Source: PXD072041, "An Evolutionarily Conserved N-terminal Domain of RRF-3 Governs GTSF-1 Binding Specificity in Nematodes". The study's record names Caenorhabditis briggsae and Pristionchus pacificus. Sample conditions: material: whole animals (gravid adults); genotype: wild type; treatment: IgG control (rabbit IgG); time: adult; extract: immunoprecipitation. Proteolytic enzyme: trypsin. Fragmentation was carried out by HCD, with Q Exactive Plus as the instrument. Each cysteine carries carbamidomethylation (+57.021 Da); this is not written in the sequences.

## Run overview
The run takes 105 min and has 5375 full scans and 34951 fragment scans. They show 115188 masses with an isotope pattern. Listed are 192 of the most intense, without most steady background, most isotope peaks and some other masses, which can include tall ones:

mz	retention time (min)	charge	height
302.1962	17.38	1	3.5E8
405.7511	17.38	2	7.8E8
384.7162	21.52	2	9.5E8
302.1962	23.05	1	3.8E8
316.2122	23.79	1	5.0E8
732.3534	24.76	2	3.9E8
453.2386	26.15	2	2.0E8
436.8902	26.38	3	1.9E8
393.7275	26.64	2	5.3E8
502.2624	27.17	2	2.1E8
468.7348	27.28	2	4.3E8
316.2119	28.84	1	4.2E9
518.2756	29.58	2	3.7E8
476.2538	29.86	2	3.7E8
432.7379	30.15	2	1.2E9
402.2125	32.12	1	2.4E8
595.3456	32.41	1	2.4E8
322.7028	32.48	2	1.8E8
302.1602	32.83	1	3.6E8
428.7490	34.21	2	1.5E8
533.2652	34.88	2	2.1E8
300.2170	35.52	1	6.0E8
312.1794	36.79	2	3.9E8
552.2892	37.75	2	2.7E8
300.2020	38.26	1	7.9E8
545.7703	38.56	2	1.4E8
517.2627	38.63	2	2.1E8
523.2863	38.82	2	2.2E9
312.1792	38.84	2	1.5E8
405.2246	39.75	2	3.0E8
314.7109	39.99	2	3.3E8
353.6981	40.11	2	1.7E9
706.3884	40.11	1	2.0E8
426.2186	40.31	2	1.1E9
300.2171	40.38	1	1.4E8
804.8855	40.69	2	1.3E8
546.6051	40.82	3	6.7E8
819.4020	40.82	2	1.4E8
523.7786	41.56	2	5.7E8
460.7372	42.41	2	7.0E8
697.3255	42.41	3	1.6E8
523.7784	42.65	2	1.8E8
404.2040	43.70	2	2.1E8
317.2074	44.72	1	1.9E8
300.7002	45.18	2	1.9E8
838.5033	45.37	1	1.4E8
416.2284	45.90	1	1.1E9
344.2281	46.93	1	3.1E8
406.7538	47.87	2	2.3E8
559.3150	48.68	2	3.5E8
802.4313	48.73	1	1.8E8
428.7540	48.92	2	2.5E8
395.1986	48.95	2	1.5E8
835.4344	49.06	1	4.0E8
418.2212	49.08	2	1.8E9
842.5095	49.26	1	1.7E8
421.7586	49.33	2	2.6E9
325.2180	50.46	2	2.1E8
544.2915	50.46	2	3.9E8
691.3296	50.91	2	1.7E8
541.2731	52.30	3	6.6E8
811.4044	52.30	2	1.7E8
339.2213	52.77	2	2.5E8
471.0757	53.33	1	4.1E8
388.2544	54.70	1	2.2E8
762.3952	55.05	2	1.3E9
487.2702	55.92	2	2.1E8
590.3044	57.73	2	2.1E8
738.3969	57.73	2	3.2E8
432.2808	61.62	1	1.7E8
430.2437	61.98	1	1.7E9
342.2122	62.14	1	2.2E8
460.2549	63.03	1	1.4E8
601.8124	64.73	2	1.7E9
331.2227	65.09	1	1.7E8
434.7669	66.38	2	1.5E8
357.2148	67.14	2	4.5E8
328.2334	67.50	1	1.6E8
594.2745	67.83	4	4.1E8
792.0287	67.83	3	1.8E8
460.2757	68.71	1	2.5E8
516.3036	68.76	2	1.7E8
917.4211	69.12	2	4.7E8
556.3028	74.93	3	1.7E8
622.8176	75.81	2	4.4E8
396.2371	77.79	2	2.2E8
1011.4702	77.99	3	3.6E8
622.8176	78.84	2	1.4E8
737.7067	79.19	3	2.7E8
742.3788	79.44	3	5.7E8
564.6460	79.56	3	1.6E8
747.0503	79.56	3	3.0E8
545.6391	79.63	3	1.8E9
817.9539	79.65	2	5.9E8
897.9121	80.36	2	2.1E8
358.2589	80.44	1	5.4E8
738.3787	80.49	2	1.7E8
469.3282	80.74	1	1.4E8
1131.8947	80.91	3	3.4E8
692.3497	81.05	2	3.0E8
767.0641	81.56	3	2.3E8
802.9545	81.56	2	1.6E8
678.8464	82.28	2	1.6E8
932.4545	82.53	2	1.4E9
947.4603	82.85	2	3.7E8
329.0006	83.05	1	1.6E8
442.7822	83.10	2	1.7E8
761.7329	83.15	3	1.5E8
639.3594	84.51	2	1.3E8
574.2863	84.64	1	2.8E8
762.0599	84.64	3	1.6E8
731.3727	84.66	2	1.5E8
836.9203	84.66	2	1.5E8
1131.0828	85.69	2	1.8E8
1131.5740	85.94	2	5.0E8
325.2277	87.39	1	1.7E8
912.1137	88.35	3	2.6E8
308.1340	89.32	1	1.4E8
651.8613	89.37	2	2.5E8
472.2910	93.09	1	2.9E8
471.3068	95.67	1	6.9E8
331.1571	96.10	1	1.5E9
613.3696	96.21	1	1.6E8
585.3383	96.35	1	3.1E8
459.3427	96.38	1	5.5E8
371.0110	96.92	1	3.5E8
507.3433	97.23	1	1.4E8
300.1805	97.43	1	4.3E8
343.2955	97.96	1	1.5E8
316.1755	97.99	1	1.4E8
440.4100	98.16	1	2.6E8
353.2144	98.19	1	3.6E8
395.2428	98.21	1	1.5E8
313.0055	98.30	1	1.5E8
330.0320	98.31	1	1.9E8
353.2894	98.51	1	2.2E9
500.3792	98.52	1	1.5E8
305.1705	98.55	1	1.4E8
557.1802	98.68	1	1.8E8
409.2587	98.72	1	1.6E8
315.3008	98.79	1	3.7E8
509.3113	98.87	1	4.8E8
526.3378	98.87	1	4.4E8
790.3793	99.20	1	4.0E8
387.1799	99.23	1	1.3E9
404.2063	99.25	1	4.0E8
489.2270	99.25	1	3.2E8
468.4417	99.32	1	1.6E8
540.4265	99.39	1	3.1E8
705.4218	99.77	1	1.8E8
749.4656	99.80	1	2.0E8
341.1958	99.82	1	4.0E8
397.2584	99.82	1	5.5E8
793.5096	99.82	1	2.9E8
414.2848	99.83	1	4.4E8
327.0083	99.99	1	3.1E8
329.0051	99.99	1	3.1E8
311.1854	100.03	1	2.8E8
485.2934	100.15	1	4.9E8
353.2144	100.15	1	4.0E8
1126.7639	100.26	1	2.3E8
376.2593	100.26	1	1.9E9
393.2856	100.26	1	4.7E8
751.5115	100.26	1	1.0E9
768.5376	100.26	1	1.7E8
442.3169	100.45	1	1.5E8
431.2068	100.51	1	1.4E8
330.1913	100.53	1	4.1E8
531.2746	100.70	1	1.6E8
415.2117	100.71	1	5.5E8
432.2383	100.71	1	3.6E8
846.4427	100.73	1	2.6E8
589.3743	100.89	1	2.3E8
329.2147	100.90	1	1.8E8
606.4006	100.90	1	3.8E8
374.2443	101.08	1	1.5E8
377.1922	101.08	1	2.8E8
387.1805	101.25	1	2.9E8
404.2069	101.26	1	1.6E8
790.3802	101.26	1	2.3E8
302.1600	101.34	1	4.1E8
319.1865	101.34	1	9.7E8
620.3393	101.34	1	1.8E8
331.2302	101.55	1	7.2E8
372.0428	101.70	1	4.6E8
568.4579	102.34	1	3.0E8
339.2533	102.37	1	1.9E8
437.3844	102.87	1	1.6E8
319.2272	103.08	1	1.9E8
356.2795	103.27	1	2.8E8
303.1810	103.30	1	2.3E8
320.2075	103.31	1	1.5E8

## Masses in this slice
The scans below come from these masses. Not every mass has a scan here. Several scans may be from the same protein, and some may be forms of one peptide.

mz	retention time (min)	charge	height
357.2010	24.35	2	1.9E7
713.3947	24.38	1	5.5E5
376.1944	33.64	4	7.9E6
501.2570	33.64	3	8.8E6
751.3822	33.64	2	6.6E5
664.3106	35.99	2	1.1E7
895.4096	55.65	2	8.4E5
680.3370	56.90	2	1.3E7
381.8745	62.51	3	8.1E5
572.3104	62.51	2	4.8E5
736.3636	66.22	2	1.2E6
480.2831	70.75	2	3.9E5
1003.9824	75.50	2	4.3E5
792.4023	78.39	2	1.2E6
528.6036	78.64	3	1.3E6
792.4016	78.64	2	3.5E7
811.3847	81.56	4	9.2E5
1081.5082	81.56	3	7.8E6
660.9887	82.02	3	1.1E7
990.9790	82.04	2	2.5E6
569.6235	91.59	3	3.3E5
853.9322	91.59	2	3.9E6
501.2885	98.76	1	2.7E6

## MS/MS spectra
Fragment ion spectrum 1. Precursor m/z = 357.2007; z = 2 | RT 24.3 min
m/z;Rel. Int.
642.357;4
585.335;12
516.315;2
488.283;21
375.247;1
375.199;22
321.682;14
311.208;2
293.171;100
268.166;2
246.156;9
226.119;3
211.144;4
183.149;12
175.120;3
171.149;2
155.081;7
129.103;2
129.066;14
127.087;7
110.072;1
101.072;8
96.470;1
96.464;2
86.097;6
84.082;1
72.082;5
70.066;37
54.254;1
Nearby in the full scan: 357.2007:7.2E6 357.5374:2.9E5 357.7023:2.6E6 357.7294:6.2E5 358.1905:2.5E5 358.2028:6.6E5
Putative peptide: AGPLEAR (99%)
Fragment annotation: imm P = 70.066 | imm L/I = 86.097 | a2 = 101.072 | internal GP-CO = 127.087 | b2 = 129.066 | internal GP = 155.081 | y1 = 175.120 | internal PL-CO = 183.149 | internal PL = 211.144 | b3 = 226.119 | y2 = 246.156 | internal GPL = 268.166 | y5 2+ = 293.171 | y6 2+ = 321.682 | y3 = 375.199 | y4 = 488.283 | y5 = 585.335 | y6 = 642.357

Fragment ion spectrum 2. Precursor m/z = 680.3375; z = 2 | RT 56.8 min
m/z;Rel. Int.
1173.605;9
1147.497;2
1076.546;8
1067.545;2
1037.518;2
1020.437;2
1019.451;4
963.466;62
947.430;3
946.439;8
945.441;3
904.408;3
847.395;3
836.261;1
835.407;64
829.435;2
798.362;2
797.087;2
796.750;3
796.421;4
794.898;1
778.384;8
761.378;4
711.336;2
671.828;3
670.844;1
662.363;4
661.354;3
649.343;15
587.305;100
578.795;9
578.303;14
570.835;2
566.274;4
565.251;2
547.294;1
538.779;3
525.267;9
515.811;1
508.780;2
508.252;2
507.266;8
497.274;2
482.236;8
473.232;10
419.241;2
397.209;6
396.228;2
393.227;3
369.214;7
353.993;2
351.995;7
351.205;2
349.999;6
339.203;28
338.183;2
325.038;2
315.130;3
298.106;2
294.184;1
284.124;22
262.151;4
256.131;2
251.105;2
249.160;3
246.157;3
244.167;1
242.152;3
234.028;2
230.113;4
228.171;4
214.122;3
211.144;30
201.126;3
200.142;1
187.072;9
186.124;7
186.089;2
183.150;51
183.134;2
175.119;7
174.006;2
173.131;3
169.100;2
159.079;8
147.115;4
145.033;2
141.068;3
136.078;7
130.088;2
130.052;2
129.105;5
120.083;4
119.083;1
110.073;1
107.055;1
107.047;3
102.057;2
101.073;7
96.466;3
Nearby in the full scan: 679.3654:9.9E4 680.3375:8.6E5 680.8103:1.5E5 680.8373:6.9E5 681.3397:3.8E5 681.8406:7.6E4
Putative peptide: GEPIQGEAANFAR (99%)
Fragment annotation: imm F = 120.083 | a2 = 159.079 | y1 = 175.119 | internal PI-CO = 183.150 | internal QG = 186.089 | b2 = 187.072 | internal PI = 211.144 | internal IQ = 242.152 | y2 = 246.157 | a3 = 256.131 | b3 = 284.124 | internal QGE = 315.130 | internal PIQ = 339.203 | a4 = 369.214 | y3 = 393.227 | b4 = 397.209 | y9-H2O 2+ = 473.232 | y9 2+ = 482.236 | a5 = 497.274 | y4 = 507.266 | b5 = 525.267 | y10 2+ = 538.779 | y5 = 578.303 | y11-NH3 2+ = 578.795 | y11 2+ = 587.305 | y6 = 649.343 | parent-NH3 2+ = 671.828 | b7 = 711.336 | y7 = 778.384 | y8 = 835.407 | y9-NH3 = 946.439 | y9 = 963.466 | y10 = 1076.546 | y11 = 1173.605

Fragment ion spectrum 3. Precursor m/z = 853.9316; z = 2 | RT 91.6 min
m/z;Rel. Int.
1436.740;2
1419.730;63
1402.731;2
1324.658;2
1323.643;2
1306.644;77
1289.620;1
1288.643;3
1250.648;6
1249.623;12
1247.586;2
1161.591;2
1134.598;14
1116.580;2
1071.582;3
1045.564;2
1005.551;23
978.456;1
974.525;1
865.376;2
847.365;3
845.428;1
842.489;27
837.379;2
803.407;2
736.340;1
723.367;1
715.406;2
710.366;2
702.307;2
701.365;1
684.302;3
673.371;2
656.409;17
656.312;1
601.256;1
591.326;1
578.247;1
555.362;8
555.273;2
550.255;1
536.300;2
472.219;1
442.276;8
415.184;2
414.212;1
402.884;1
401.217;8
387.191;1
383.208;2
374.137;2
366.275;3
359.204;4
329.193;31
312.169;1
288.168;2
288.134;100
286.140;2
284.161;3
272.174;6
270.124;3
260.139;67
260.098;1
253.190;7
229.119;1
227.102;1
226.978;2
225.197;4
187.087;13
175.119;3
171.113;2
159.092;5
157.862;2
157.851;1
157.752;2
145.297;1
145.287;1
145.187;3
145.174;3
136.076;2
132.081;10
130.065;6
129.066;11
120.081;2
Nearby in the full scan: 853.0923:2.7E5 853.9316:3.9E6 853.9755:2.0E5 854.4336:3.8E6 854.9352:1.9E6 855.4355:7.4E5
Putative peptide: TWLGDEYWTLIGPR (99%)
Fragment annotation: imm Y = 136.076 | imm W = 159.092 | internal LG = 171.113 | y1 = 175.119 | a2 = 260.139 | b2-H2O = 270.124 | y2 = 272.174 | internal LGD = 286.140 | b2 = 288.134 | y3-NH3 = 312.169 | y3 = 329.193 | b3-H2O = 383.208 | b3 = 401.217 | internal LGDE = 415.184 | y4 = 442.276 | internal WLGD = 472.219 | y5 = 555.362 | y6 = 656.409 | b6-H2O = 684.302 | y12-H2O 2+ = 701.365 | b6 = 702.307 | y12 2+ = 710.366 | y13 2+ = 803.407 | a7 = 837.379 | y7 = 842.489 | b7-H2O = 847.365 | b7 = 865.376 | y8 = 1005.551 | y9-H2O = 1116.580 | y9 = 1134.598 | y10 = 1249.623 | y11-H2O = 1288.643 | y11-NH3 = 1289.620 | y11 = 1306.644 | y12 = 1419.730

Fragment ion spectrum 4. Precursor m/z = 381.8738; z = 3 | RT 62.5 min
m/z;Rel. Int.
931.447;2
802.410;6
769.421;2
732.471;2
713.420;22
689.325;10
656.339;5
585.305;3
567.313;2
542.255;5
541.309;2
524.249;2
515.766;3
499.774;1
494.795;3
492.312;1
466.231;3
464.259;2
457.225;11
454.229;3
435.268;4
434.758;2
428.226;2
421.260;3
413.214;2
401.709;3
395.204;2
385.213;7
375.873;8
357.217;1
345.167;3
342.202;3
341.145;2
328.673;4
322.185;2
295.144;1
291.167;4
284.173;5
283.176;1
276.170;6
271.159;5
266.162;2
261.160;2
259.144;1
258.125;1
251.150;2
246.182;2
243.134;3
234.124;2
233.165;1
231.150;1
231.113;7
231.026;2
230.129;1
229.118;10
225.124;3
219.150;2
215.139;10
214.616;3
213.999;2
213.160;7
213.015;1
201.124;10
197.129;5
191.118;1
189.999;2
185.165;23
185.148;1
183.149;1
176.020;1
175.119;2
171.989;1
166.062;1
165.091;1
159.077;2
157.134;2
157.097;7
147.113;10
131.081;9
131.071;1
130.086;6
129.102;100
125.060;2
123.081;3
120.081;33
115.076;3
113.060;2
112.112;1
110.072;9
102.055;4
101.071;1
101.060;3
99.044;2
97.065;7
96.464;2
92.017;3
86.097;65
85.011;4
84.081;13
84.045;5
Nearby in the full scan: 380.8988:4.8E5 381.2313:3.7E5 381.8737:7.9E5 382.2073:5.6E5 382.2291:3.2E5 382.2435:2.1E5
Putative peptide: LVELFEEHK (99%)
Fragment annotation: imm E-H2O = 84.045 | imm K-NH3 = 84.081 | imm L/I = 86.097 | imm E = 102.055 | imm H = 110.072 | imm F = 120.081 | y1-H2O = 129.102 | y1-NH3 = 130.086 | y1 = 147.113 | a2 = 185.165 | b2 = 213.160 | y2-H2O = 266.162 | y2 = 284.173 | b3 = 342.202 | y5 2+ = 345.167 | parent-H2O 3+ = 375.873 | y3-H2O = 395.204 | y6 2+ = 401.709 | y3 = 413.214 | y7-H2O 2+ = 457.225 | y7 2+ = 466.231 | y8 2+ = 515.766 | y4-H2O = 524.249 | y4 = 542.255 | y5 = 689.325 | y6 = 802.410 | y7 = 931.447

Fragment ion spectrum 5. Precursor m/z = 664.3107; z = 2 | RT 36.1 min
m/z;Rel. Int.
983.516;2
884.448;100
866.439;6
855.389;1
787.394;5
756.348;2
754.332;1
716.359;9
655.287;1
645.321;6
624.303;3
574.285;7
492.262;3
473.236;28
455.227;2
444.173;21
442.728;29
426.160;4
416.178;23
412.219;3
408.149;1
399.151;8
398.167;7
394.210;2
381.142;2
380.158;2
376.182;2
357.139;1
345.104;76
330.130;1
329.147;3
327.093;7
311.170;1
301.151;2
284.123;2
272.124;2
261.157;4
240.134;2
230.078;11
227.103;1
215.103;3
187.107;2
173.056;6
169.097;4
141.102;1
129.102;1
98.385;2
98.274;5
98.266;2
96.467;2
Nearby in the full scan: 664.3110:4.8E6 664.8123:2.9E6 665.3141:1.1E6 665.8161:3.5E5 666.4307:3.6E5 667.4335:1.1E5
Putative peptide: DGGDVPAAATPN[Deamidated]GGK (98%)
Fragment annotation: y1-H2O = 129.102 | internal PA-CO = 141.102 | internal PA = 169.097 | b2 = 173.056 | y2-NH3 = 187.107 | internal DV = 215.103 | b3 = 230.078 | internal PAA = 240.134 | y3 = 261.157 | internal GDV = 272.124 | internal PAAA = 311.170 | b4-H2O = 327.093 | internal GGDV = 329.147 | b4 = 345.104 | y4 = 376.182 | internal PAAAT = 412.219 | a5 = 416.178 | b5-H2O = 426.160 | y10 2+ = 442.728 | b5 = 444.173 | y5 = 473.236 | y11 2+ = 492.262 | y6 = 574.285 | y7 = 645.321 | y8 = 716.359 | b9 = 754.332 | y9 = 787.394 | b10 = 855.389 | y10-H2O = 866.439 | y10 = 884.448 | y11 = 983.516

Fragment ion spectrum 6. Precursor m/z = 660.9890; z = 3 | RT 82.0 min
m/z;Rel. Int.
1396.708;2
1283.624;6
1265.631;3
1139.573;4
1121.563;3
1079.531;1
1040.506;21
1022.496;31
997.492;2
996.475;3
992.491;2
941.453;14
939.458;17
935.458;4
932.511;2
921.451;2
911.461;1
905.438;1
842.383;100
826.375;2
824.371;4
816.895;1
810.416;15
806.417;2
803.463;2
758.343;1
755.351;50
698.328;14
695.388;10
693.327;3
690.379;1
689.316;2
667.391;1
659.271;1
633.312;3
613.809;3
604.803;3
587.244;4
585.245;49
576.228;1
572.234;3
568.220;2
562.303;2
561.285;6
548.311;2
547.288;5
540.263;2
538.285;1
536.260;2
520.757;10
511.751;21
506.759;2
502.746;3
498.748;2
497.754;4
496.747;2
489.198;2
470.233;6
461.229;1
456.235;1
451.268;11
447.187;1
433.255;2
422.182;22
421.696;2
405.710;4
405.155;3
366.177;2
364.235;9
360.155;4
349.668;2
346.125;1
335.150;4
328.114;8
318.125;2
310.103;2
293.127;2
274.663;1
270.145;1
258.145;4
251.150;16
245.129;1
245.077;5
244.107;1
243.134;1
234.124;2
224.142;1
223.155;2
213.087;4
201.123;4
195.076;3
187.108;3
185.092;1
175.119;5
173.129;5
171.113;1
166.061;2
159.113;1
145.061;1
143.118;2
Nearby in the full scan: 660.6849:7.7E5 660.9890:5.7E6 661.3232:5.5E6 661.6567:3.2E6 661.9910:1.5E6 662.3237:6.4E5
Putative peptide: LHISPFDETVSGLYSCR (99%)
Fragment annotation: internal GL-CO = 143.118 | internal SG = 145.061 | internal VS-CO = 159.113 | internal GL = 171.113 | internal IS-CO = 173.129 | y1 = 175.119 | internal SP = 185.092 | internal VS = 187.108 | internal IS = 201.123 | a2 = 223.155 | internal DE = 245.077 | internal PF = 245.129 | b2 = 251.150 | internal SGL = 258.145 | b5 2+ = 274.663 | y4 2+ = 293.127 | y2-NH3 = 318.125 | internal DET-H2O = 328.114 | y2 = 335.150 | internal DET = 346.125 | y5 2+ = 349.668 | internal PFD = 360.155 | b3 = 364.235 | y3-NH3 = 405.155 | b7 2+ = 405.710 | y7 2+ = 421.696 | y3 = 422.182 | b4-H2O = 433.255 | internal SPFD = 447.187 | b4 = 451.268 | b8-H2O 2+ = 461.229 | b8 2+ = 470.233 | internal PFDE = 489.198 | b9-H2O 2+ = 511.751 | b9 2+ = 520.757 | b10-H2O 2+ = 561.285 | y4-NH3 = 568.220 | y4 = 585.245 | b11-H2O 2+ = 604.803 | b11 2+ = 613.809 | b12-H2O 2+ = 633.312 | a6 = 667.391 | internal PFDETV = 689.316 | b6 = 695.388 | y5 = 698.328 | y6 = 755.351 | b7 = 810.416 | y7-H2O = 824.371 | y7 = 842.383 | a8 = 911.461 | b8-H2O = 921.451 | b8 = 939.458 | y8 = 941.453 | b9-H2O = 1022.496 | b9 = 1040.506 | b10-H2O = 1121.563 | b10 = 1139.573 | b12 = 1283.624 | b13 = 1396.708

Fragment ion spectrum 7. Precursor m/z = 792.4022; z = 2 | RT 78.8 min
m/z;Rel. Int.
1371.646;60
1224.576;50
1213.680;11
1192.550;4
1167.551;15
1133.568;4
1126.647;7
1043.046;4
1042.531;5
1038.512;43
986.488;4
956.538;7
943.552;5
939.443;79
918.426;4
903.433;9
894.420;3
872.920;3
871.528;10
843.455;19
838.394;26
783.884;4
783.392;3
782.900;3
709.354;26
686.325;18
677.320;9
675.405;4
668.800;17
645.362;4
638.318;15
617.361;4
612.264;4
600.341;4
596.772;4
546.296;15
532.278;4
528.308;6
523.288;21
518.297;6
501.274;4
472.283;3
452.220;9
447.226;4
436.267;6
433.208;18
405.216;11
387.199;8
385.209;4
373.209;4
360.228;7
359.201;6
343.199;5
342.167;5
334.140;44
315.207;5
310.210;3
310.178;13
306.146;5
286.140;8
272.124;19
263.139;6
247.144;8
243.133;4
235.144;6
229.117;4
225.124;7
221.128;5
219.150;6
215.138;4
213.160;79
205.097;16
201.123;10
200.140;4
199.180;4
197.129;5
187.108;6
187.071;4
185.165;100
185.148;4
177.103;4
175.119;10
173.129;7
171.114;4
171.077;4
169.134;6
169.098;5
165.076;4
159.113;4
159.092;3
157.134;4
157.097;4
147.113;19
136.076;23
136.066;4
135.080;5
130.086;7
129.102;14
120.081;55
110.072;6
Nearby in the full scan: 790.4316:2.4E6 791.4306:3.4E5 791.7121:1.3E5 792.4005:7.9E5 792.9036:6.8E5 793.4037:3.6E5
Putative peptide: LVFGEVTEADGGVYK (99%)
Fragment annotation: imm F = 120.081 | y1-H2O = 129.102 | y1-NH3 = 130.086 | imm Y = 136.076 | y1 = 147.113 | internal GV = 157.097 | internal VT-CO = 173.129 | internal FG-CO = 177.103 | a2 = 185.165 | internal GE = 187.071 | internal VT = 201.123 | internal FG = 205.097 | b2 = 213.160 | internal VF-CO = 219.150 | internal EV = 229.117 | internal VY-CO = 235.144 | internal VF = 247.144 | internal VY = 263.139 | internal GEV = 286.140 | y2 = 310.178 | internal FGE = 334.140 | b3 = 360.228 | internal VFGE = 433.208 | a5 = 518.297 | y5 = 523.288 | b5 = 546.296 | y6 = 638.318 | b6 = 645.362 | y13-H2O 2+ = 677.320 | y13 2+ = 686.325 | y7 = 709.354 | parent-H2O 2+ = 783.392 | parent-NH3 2+ = 783.884 | y8 = 838.394 | y9 = 939.443 | y10 = 1038.512 | y11 = 1167.551 | y12 = 1224.576 | y13 = 1371.646

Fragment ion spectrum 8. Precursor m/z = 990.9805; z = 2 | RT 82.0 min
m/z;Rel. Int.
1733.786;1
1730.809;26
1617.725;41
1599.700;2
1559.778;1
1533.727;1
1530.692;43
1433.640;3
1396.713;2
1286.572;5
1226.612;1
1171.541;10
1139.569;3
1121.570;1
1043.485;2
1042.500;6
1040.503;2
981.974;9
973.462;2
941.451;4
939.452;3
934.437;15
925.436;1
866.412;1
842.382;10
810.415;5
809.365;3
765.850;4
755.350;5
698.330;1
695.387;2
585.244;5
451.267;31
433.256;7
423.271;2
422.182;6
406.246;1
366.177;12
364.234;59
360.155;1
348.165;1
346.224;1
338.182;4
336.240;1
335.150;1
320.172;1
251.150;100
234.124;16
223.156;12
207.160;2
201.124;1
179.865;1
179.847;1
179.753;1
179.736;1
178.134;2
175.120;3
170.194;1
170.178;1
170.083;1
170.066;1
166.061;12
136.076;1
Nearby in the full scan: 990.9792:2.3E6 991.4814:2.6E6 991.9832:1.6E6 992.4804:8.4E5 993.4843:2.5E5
Same neutral mass as scan 6, at another charge and at about the same time. Recurring here: that scan's y1, y2, y3, y4, y5, y6, y7 and y8.
Putative peptide: LHISPFDETVSGLYSCR (99%)
Fragment annotation: imm Y = 136.076 | y1 = 175.120 | internal IS = 201.124 | a2 = 223.156 | b2 = 251.150 | internal HIS-H2O = 320.172 | y2 = 335.150 | a3 = 336.240 | internal HIS = 338.182 | b3-H2O = 346.224 | internal PFD = 360.155 | b3 = 364.234 | y3 = 422.182 | a4 = 423.271 | b4-H2O = 433.256 | b4 = 451.267 | y4 = 585.244 | b6 = 695.387 | y5 = 698.330 | y6 = 755.350 | y13 2+ = 765.850 | y14 2+ = 809.365 | b7 = 810.415 | y7 = 842.382 | y16-H2O 2+ = 925.436 | y16 2+ = 934.437 | b8 = 939.452 | y8 = 941.451 | parent-H2O 2+ = 981.974 | b9 = 1040.503 | y9 = 1042.500 | b10-H2O = 1121.570 | b10 = 1139.569 | y10 = 1171.541 | b11 = 1226.612 | y11 = 1286.572 | b13 = 1396.713 | y12 = 1433.640 | y13 = 1530.692 | b14 = 1559.778 | y14-H2O = 1599.700 | y14 = 1617.725 | y15 = 1730.809

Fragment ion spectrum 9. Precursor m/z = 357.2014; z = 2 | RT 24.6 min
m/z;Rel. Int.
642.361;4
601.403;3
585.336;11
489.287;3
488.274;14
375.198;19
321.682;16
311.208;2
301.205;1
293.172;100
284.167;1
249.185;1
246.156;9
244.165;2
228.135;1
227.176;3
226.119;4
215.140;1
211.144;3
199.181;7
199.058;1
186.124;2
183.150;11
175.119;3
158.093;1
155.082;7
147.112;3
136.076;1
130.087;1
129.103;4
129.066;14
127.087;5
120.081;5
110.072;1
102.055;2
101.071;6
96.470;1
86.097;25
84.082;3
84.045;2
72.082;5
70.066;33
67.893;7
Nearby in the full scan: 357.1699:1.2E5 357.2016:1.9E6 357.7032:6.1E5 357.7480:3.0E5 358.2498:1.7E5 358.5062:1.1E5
Same precursor as scan 1 and at about the same time. The peaks in common include that scan's b3, y1, y2, y3, y5, y5 2+, y6 and y6 2+.
Putative peptide: AGPLEAR (99%)
Fragment annotation: imm P = 70.066 | imm E-H2O = 84.045 | imm L/I = 86.097 | a2 = 101.071 | imm E = 102.055 | internal GP-CO = 127.087 | b2 = 129.066 | internal GP = 155.082 | y1-NH3 = 158.093 | y1 = 175.119 | internal PL-CO = 183.150 | internal PL = 211.144 | b3 = 226.119 | y2 = 246.156 | y5-H2O 2+ = 284.167 | y5 2+ = 293.172 | y6 2+ = 321.682 | y3 = 375.198 | y5 = 585.336 | y6 = 642.361

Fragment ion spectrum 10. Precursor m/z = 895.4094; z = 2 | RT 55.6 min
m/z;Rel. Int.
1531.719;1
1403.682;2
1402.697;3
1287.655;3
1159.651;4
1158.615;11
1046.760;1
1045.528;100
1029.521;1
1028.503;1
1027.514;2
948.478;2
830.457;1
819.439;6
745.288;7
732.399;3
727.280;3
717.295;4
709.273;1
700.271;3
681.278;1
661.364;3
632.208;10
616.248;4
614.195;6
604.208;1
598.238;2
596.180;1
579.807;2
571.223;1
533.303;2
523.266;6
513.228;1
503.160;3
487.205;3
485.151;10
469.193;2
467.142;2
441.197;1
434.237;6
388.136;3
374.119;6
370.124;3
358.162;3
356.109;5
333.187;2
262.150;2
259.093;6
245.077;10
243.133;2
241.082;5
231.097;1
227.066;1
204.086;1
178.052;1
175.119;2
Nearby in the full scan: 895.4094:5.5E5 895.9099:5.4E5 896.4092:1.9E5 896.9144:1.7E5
Putative peptide: EEEDELPESAQVTASR (99%)
Fragment annotation: y1 = 175.119 | internal ED-H2O = 227.066 | a2 = 231.097 | b2-H2O = 241.082 | internal EL = 243.133 | internal ED = 245.077 | b2 = 259.093 | y2 = 262.150 | y3 = 333.187 | internal EED-H2O = 356.109 | internal DEL = 358.162 | b3-H2O = 370.124 | internal EED = 374.119 | b3 = 388.136 | y4 = 434.237 | b4-H2O = 485.151 | internal EDEL = 487.205 | b4 = 503.160 | internal PESAQ = 513.228 | y10 2+ = 523.266 | y5 = 533.303 | y11 2+ = 579.807 | a5 = 604.208 | b5-H2O = 614.195 | b5 = 632.208 | y6 = 661.364 | a6 = 717.295 | b6-H2O = 727.280 | y7 = 732.399 | b6 = 745.288 | y8 = 819.439 | y9 = 948.478 | y10-H2O = 1027.514 | y10-NH3 = 1028.503 | y10 = 1045.528 | y11 = 1158.615 | y12 = 1287.655 | y13 = 1402.697 | y14 = 1531.719

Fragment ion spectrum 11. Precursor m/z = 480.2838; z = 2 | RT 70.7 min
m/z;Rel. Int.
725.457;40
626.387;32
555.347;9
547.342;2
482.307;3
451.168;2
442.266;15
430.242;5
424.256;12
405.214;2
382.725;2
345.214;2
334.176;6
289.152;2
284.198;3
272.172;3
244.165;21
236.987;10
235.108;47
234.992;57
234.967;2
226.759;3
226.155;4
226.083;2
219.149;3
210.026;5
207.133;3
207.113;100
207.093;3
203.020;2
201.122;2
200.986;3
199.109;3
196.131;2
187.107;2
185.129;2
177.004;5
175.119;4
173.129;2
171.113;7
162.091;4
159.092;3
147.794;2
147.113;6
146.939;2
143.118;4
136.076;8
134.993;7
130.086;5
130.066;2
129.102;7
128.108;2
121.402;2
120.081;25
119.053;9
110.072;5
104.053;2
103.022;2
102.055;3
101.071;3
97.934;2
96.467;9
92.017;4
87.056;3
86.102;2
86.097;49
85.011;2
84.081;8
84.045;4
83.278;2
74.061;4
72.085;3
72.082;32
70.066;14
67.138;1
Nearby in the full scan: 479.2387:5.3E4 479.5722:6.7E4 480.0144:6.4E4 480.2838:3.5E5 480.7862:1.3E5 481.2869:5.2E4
Putative peptide: SFVALPTPK (99%)
Fragment annotation: imm P = 70.066 | imm V = 72.082 | imm T = 74.061 | imm K-NH3 = 84.081 | imm L/I = 86.097 | imm F = 120.081 | y1-H2O = 129.102 | y1-NH3 = 130.086 | internal VA-CO = 143.118 | y1 = 147.113 | internal VA = 171.113 | internal AL = 185.129 | internal PT = 199.109 | a2 = 207.113 | y2-H2O = 226.155 | b2 = 235.108 | y2 = 244.165 | internal VAL = 284.198 | b3 = 334.176 | y3 = 345.214 | b4 = 405.214 | y4-H2O = 424.256 | y4 = 442.266 | y5 = 555.347 | y6 = 626.387 | y7 = 725.457

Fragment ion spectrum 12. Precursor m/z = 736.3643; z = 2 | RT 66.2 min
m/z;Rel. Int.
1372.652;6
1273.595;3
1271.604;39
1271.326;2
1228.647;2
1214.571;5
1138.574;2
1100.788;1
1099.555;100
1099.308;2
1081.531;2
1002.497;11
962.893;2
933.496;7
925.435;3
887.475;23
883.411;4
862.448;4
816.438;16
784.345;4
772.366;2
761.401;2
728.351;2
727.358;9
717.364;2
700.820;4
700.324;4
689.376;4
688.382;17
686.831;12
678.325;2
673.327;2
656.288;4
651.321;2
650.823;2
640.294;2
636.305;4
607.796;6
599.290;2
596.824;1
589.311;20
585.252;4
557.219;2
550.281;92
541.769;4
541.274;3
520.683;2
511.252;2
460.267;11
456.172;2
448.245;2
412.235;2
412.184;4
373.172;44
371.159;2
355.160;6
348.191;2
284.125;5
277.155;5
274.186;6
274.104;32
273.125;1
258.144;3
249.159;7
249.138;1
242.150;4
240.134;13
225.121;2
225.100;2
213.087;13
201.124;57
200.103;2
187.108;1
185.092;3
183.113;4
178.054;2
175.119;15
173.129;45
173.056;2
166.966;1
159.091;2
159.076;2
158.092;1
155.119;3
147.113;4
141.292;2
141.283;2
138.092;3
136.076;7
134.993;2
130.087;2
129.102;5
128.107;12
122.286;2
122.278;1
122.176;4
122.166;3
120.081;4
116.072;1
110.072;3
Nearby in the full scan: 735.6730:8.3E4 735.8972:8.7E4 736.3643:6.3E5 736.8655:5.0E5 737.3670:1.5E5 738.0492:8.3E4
Putative peptide: VTGDPDAQVEWVR (99%)
Fragment annotation: y1-NH3 = 158.092 | internal TG = 159.076 | imm W = 159.091 | internal GD = 173.056 | a2 = 173.129 | y1 = 175.119 | b2-H2O = 183.113 | internal DP-CO = 185.092 | internal AQ = 200.103 | b2 = 201.124 | internal DP = 213.087 | b3-H2O = 240.134 | b3 = 258.144 | internal TGD = 274.104 | y2 = 274.186 | internal PDA = 284.125 | b4-H2O = 355.160 | internal TGDP = 371.159 | b4 = 373.172 | internal PDAQ = 412.184 | y3 = 460.267 | internal PDAQV = 511.252 | y9-H2O 2+ = 541.274 | y9-NH3 2+ = 541.769 | y9 2+ = 550.281 | b6 = 585.252 | y4 = 589.311 | y10 2+ = 607.796 | y11 2+ = 636.305 | internal PDAQVE = 640.294 | b7 = 656.288 | y12 2+ = 686.831 | y5 = 688.382 | parent-H2O 2+ = 727.358 | b8 = 784.345 | y6 = 816.438 | b9 = 883.411 | y7 = 887.475 | y8 = 1002.497 | y9 = 1099.555 | y10 = 1214.571 | y11 = 1271.604 | y12 = 1372.652

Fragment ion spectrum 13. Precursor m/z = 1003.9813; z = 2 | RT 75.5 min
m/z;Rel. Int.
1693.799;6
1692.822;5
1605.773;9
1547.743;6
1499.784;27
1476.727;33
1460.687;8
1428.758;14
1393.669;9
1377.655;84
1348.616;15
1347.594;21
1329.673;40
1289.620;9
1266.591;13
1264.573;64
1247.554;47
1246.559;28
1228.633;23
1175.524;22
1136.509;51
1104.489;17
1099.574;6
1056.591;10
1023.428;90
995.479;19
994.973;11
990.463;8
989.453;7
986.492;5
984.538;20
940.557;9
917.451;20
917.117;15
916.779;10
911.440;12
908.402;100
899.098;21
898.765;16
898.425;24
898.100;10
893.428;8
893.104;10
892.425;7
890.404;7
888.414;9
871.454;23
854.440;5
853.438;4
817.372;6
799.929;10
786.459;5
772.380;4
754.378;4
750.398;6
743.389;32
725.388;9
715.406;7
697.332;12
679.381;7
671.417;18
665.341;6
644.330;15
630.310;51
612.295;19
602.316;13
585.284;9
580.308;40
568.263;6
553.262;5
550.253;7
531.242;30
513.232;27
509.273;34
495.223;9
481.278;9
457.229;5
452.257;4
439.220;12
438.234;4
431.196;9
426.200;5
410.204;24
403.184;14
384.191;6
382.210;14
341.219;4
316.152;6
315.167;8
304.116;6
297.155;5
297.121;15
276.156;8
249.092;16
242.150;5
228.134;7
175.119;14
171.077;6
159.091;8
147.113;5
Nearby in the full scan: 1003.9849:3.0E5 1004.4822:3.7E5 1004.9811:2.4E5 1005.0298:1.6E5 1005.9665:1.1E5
Putative peptide: AGVSSEVIQIDPNEEYEK (99%)
Fragment annotation: y1 = 147.113 | b3 = 228.134 | internal IQ = 242.150 | y2 = 276.156 | b4-H2O = 297.155 | internal SSE = 304.116 | b4 = 315.167 | internal SEV = 316.152 | internal VIQ = 341.219 | b5-H2O = 384.191 | internal VSSE = 403.184 | y3 = 439.220 | b6-H2O = 513.232 | b6 = 531.242 | y4-H2O = 550.253 | y4 = 568.263 | a7 = 602.316 | b7-H2O = 612.295 | b7 = 630.310 | b8-H2O = 725.388 | b8 = 743.389 | b9-H2O = 853.438 | b9 = 871.454 | y7 = 908.402 | b10 = 984.538 | parent-H2O 2+ = 994.973 | parent-NH3 2+ = 995.479 | y8 = 1023.428 | b11 = 1099.574 | y9 = 1136.509 | y10-H2O = 1246.559 | y10-NH3 = 1247.554 | y10 = 1264.573 | y11 = 1377.655 | y12 = 1476.727 | y13 = 1605.773

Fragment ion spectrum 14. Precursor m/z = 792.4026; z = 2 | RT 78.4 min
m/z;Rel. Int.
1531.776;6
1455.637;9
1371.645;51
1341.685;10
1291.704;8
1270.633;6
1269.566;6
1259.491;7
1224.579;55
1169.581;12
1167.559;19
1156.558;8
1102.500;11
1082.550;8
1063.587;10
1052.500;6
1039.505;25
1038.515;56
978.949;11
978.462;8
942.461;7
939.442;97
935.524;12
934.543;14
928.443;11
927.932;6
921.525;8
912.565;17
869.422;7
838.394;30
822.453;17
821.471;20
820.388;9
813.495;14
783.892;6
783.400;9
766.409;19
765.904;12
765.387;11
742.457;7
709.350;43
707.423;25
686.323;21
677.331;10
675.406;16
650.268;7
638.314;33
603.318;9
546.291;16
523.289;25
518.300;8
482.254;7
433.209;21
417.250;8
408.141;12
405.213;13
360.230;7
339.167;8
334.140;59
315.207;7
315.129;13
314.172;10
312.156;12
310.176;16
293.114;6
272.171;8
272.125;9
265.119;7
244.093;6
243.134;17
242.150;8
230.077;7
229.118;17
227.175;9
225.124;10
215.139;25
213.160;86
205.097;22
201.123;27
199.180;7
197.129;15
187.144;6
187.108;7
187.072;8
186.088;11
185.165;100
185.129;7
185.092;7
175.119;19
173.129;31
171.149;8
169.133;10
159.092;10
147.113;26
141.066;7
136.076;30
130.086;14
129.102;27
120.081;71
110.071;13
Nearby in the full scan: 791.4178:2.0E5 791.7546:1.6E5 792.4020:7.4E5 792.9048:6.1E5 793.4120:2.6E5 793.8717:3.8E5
The same precursor as scan 7 and at about the same time. The peaks in common include that scan's y7, y8, y9, y10, y11, y12, y13 and y13 2+.
Putative peptide: LVFGEVTEADGGVYK (99%)
Fragment annotation: imm F = 120.081 | y1-H2O = 129.102 | y1-NH3 = 130.086 | imm Y = 136.076 | y1 = 147.113 | internal VT-CO = 173.129 | a2 = 185.165 | internal GE = 187.072 | internal VT = 201.123 | internal FG = 205.097 | b2 = 213.160 | internal EV = 229.118 | internal DGG = 230.077 | internal ADG = 244.093 | y2 = 310.176 | internal FGE = 334.140 | b3 = 360.230 | b4 = 417.250 | internal VFGE = 433.209 | a5 = 518.300 | y5 = 523.289 | b5 = 546.291 | y6 = 638.314 | y13 2+ = 686.323 | y7 = 709.350 | parent-H2O 2+ = 783.400 | parent-NH3 2+ = 783.892 | y8-H2O = 820.388 | y8 = 838.394 | y9 = 939.442 | y10 = 1038.515 | y11 = 1167.559 | y12 = 1224.579 | y13 = 1371.645

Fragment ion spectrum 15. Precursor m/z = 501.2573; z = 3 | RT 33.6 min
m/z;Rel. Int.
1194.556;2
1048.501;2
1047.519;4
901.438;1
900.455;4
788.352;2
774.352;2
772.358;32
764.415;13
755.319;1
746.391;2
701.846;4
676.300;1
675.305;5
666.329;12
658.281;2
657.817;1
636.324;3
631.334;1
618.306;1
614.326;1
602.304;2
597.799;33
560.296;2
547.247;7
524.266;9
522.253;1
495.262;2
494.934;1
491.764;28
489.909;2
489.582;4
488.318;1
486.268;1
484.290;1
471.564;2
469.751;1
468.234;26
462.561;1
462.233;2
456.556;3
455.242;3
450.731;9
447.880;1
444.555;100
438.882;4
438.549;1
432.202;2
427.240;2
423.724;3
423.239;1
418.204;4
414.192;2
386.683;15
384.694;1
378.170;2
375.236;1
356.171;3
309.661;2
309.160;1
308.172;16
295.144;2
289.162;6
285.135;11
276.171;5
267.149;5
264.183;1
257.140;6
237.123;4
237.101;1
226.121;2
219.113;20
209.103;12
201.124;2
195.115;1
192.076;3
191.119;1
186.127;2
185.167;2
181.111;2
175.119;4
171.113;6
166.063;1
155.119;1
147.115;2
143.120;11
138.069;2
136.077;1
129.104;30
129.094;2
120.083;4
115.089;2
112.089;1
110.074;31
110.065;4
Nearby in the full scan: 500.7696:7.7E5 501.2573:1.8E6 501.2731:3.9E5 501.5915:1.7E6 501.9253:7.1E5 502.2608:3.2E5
Putative peptide: VAHFFKPQEENR (99%)
Fragment annotation: imm H = 110.074 | imm F = 120.083 | a2 = 143.120 | b2 = 171.113 | y1 = 175.119 | y2 = 289.162 | b3 = 308.172 | internal AHF = 356.171 | y6-NH3 2+ = 378.170 | y6 2+ = 386.683 | y3 = 418.204 | internal FFK = 423.239 | internal HFF = 432.202 | y10 3+ = 444.555 | y7 2+ = 450.731 | b4 = 455.242 | y11 3+ = 468.234 | b8-NH3 2+ = 469.751 | y8 2+ = 524.266 | y4 = 547.247 | internal HFFK = 560.296 | y9 2+ = 597.799 | b5 = 602.304 | y10-NH3 2+ = 657.817 | y5-NH3 = 658.281 | y10 2+ = 666.329 | y5 = 675.305 | y11 2+ = 701.846 | y6 = 772.358 | y7 = 900.455 | y8 = 1047.519

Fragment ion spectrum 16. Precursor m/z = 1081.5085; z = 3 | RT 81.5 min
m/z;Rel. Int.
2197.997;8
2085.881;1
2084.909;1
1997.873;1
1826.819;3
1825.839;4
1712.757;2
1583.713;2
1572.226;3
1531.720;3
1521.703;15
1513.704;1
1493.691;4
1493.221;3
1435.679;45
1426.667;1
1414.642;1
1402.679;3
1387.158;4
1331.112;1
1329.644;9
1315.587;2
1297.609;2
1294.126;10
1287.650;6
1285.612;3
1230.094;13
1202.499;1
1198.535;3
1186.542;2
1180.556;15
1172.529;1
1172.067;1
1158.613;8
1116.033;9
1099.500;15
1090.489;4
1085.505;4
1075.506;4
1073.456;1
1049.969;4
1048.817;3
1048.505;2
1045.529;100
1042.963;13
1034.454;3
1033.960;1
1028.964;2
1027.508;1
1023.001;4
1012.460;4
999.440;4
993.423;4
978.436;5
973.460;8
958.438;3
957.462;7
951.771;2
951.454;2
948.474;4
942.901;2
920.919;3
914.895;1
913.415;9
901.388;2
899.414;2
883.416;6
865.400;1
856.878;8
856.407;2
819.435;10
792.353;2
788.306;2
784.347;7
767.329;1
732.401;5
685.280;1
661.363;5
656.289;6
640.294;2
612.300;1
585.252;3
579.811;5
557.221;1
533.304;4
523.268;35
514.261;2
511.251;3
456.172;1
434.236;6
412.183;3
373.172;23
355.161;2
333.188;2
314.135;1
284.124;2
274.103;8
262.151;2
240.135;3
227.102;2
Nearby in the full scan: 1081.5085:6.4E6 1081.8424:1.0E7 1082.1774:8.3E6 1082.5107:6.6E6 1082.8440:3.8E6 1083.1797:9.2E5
Against scan 10, the neutral mass is about 1452.70 Da heavier. The peaks in common include that scan's y9, y10, y10 2+, y11, y11 2+, y12, y13 and y14. Moved by the same mass: scan 10's b5 to 2084.909 (b18 here), b6 to 2197.997 (b19 here).
Putative peptide: VTGDPDAQVEWVREEEDELPESAQVTASR (99%)
Fragment annotation: internal PE = 227.102 | b3-H2O = 240.135 | y2 = 262.151 | internal TGD = 274.103 | internal PDA = 284.124 | internal PES = 314.135 | y3 = 333.188 | b4-H2O = 355.161 | b4 = 373.172 | internal PDAQ = 412.183 | y4 = 434.236 | internal PDAQV = 511.251 | y10-H2O 2+ = 514.261 | y10 2+ = 523.268 | y5 = 533.304 | y11 2+ = 579.811 | b6 = 585.252 | internal PESAQV = 612.300 | internal PDAQVE = 640.294 | b7 = 656.289 | y6 = 661.363 | y7 = 732.401 | b8-NH3 = 767.329 | b8 = 784.347 | y8 = 819.435 | b15 2+ = 856.407 | b9-H2O = 865.400 | b9 = 883.416 | b16 2+ = 920.919 | y9 = 948.474 | y17 2+ = 973.460 | b17 2+ = 978.436 | b10 = 1012.460 | y18 2+ = 1023.001 | b18-H2O 2+ = 1033.960 | b18-H2O 2+ 13C = 1034.454 | b18 2+ = 1042.963 | y10 = 1045.529 | parent-H2O 3+ = 1075.506 | b19-H2O 2+ = 1090.489 | b19 2+ = 1099.500 | y19 2+ = 1116.033 | y11 = 1158.613 | y20 2+ = 1180.556 | b11 = 1198.535 | y21 2+ = 1230.094 | y22-NH3 2+ = 1285.612 | y12 = 1287.650 | y22 2+ = 1294.126 | b12 = 1297.609 | y23 2+ = 1329.644 | y24 2+ = 1387.158 | y13 = 1402.679 | y25-H2O 2+ = 1426.667 | y25 2+ = 1435.679 | y14-H2O = 1513.704 | y27 2+ = 1521.703 | y14 = 1531.720 | y28 2+ = 1572.226 | b18 = 2084.909 | b19 = 2197.997

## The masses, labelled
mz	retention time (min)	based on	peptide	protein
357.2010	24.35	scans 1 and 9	AGPLEAR	Basement membrane-specific heparan sulfate proteoglycan core protein (A0A8R1YA67)
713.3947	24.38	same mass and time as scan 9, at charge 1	AGPLEAR	Basement membrane-specific heparan sulfate proteoglycan core protein (A0A8R1YA67)
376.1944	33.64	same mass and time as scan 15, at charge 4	VAHFFKPQEENR	Uncharacterized protein (A0A2A6CCT5)
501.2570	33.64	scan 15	VAHFFKPQEENR	Uncharacterized protein (A0A2A6CCT5)
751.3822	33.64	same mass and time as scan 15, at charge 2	VAHFFKPQEENR	Uncharacterized protein (A0A2A6CCT5)
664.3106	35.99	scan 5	DGGDVPAAATPN[Deamidated]GGK	Basement membrane-specific heparan sulfate proteoglycan core protein (A0A8R1YA67)
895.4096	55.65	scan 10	EEEDELPESAQVTASR	Basement membrane-specific heparan sulfate proteoglycan core protein (A0A8R1YA67)
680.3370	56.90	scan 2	GEPIQGEAANFAR	Uncharacterized protein (A0A2A6CCT5)
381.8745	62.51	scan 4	LVELFEEHK	Acyltransferase (A0A2A6C5M9)
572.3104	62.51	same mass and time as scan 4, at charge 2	LVELFEEHK	Acyltransferase (A0A2A6C5M9)
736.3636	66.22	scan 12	VTGDPDAQVEWVR	Basement membrane-specific heparan sulfate proteoglycan core protein (A0A8R1YA67)
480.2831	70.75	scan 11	SFVALPTPK	Basement membrane-specific heparan sulfate proteoglycan core protein (A0A8R1YA67)
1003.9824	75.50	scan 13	AGVSSEVIQIDPNEEYEK	Kin-2 (A0A2A6B2P1)
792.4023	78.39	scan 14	LVFGEVTEADGGVYK	Basement membrane-specific heparan sulfate proteoglycan core protein (A0A8R1YA67)
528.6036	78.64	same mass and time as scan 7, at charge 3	LVFGEVTEADGGVYK	Basement membrane-specific heparan sulfate proteoglycan core protein (A0A8R1YA67)
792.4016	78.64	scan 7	LVFGEVTEADGGVYK	Basement membrane-specific heparan sulfate proteoglycan core protein (A0A8R1YA67)
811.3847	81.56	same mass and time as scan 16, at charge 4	VTGDPDAQVEWVREEEDELPESAQVTASR	Basement membrane-specific heparan sulfate proteoglycan core protein (A0A8R1YA67)
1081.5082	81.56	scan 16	VTGDPDAQVEWVREEEDELPESAQVTASR	Basement membrane-specific heparan sulfate proteoglycan core protein (A0A8R1YA67)
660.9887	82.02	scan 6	LHISPFDETVSGLYSCR	Basement membrane-specific heparan sulfate proteoglycan core protein (A0A8R1YA67)
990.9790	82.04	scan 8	LHISPFDETVSGLYSCR	Basement membrane-specific heparan sulfate proteoglycan core protein (A0A8R1YA67)
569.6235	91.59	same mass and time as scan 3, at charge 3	TWLGDEYWTLIGPR	Uncharacterized protein (A0A2A6CCT5)
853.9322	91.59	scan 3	TWLGDEYWTLIGPR	Uncharacterized protein (A0A2A6CCT5)
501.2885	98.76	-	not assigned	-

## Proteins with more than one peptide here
- Scans 1, 5, 6, 7, 8, 9, 10, 11, 12, 14 and 16: 8 peptides of Basement membrane-specific heparan sulfate proteoglycan core protein (WBGene00099475, A0A8R1YA67, Pristionchus pacificus). These scans cover residues 3083-3114, 3160-3203, 3210-3216 and 3557-3565 of its 4748 residues.
- Scans 2, 3 and 15: 3 peptides of Uncharacterized protein (WBGene00112493, A0A2A6CCT5, Pristionchus pacificus). These scans cover residues 126-164 of its 494 residues.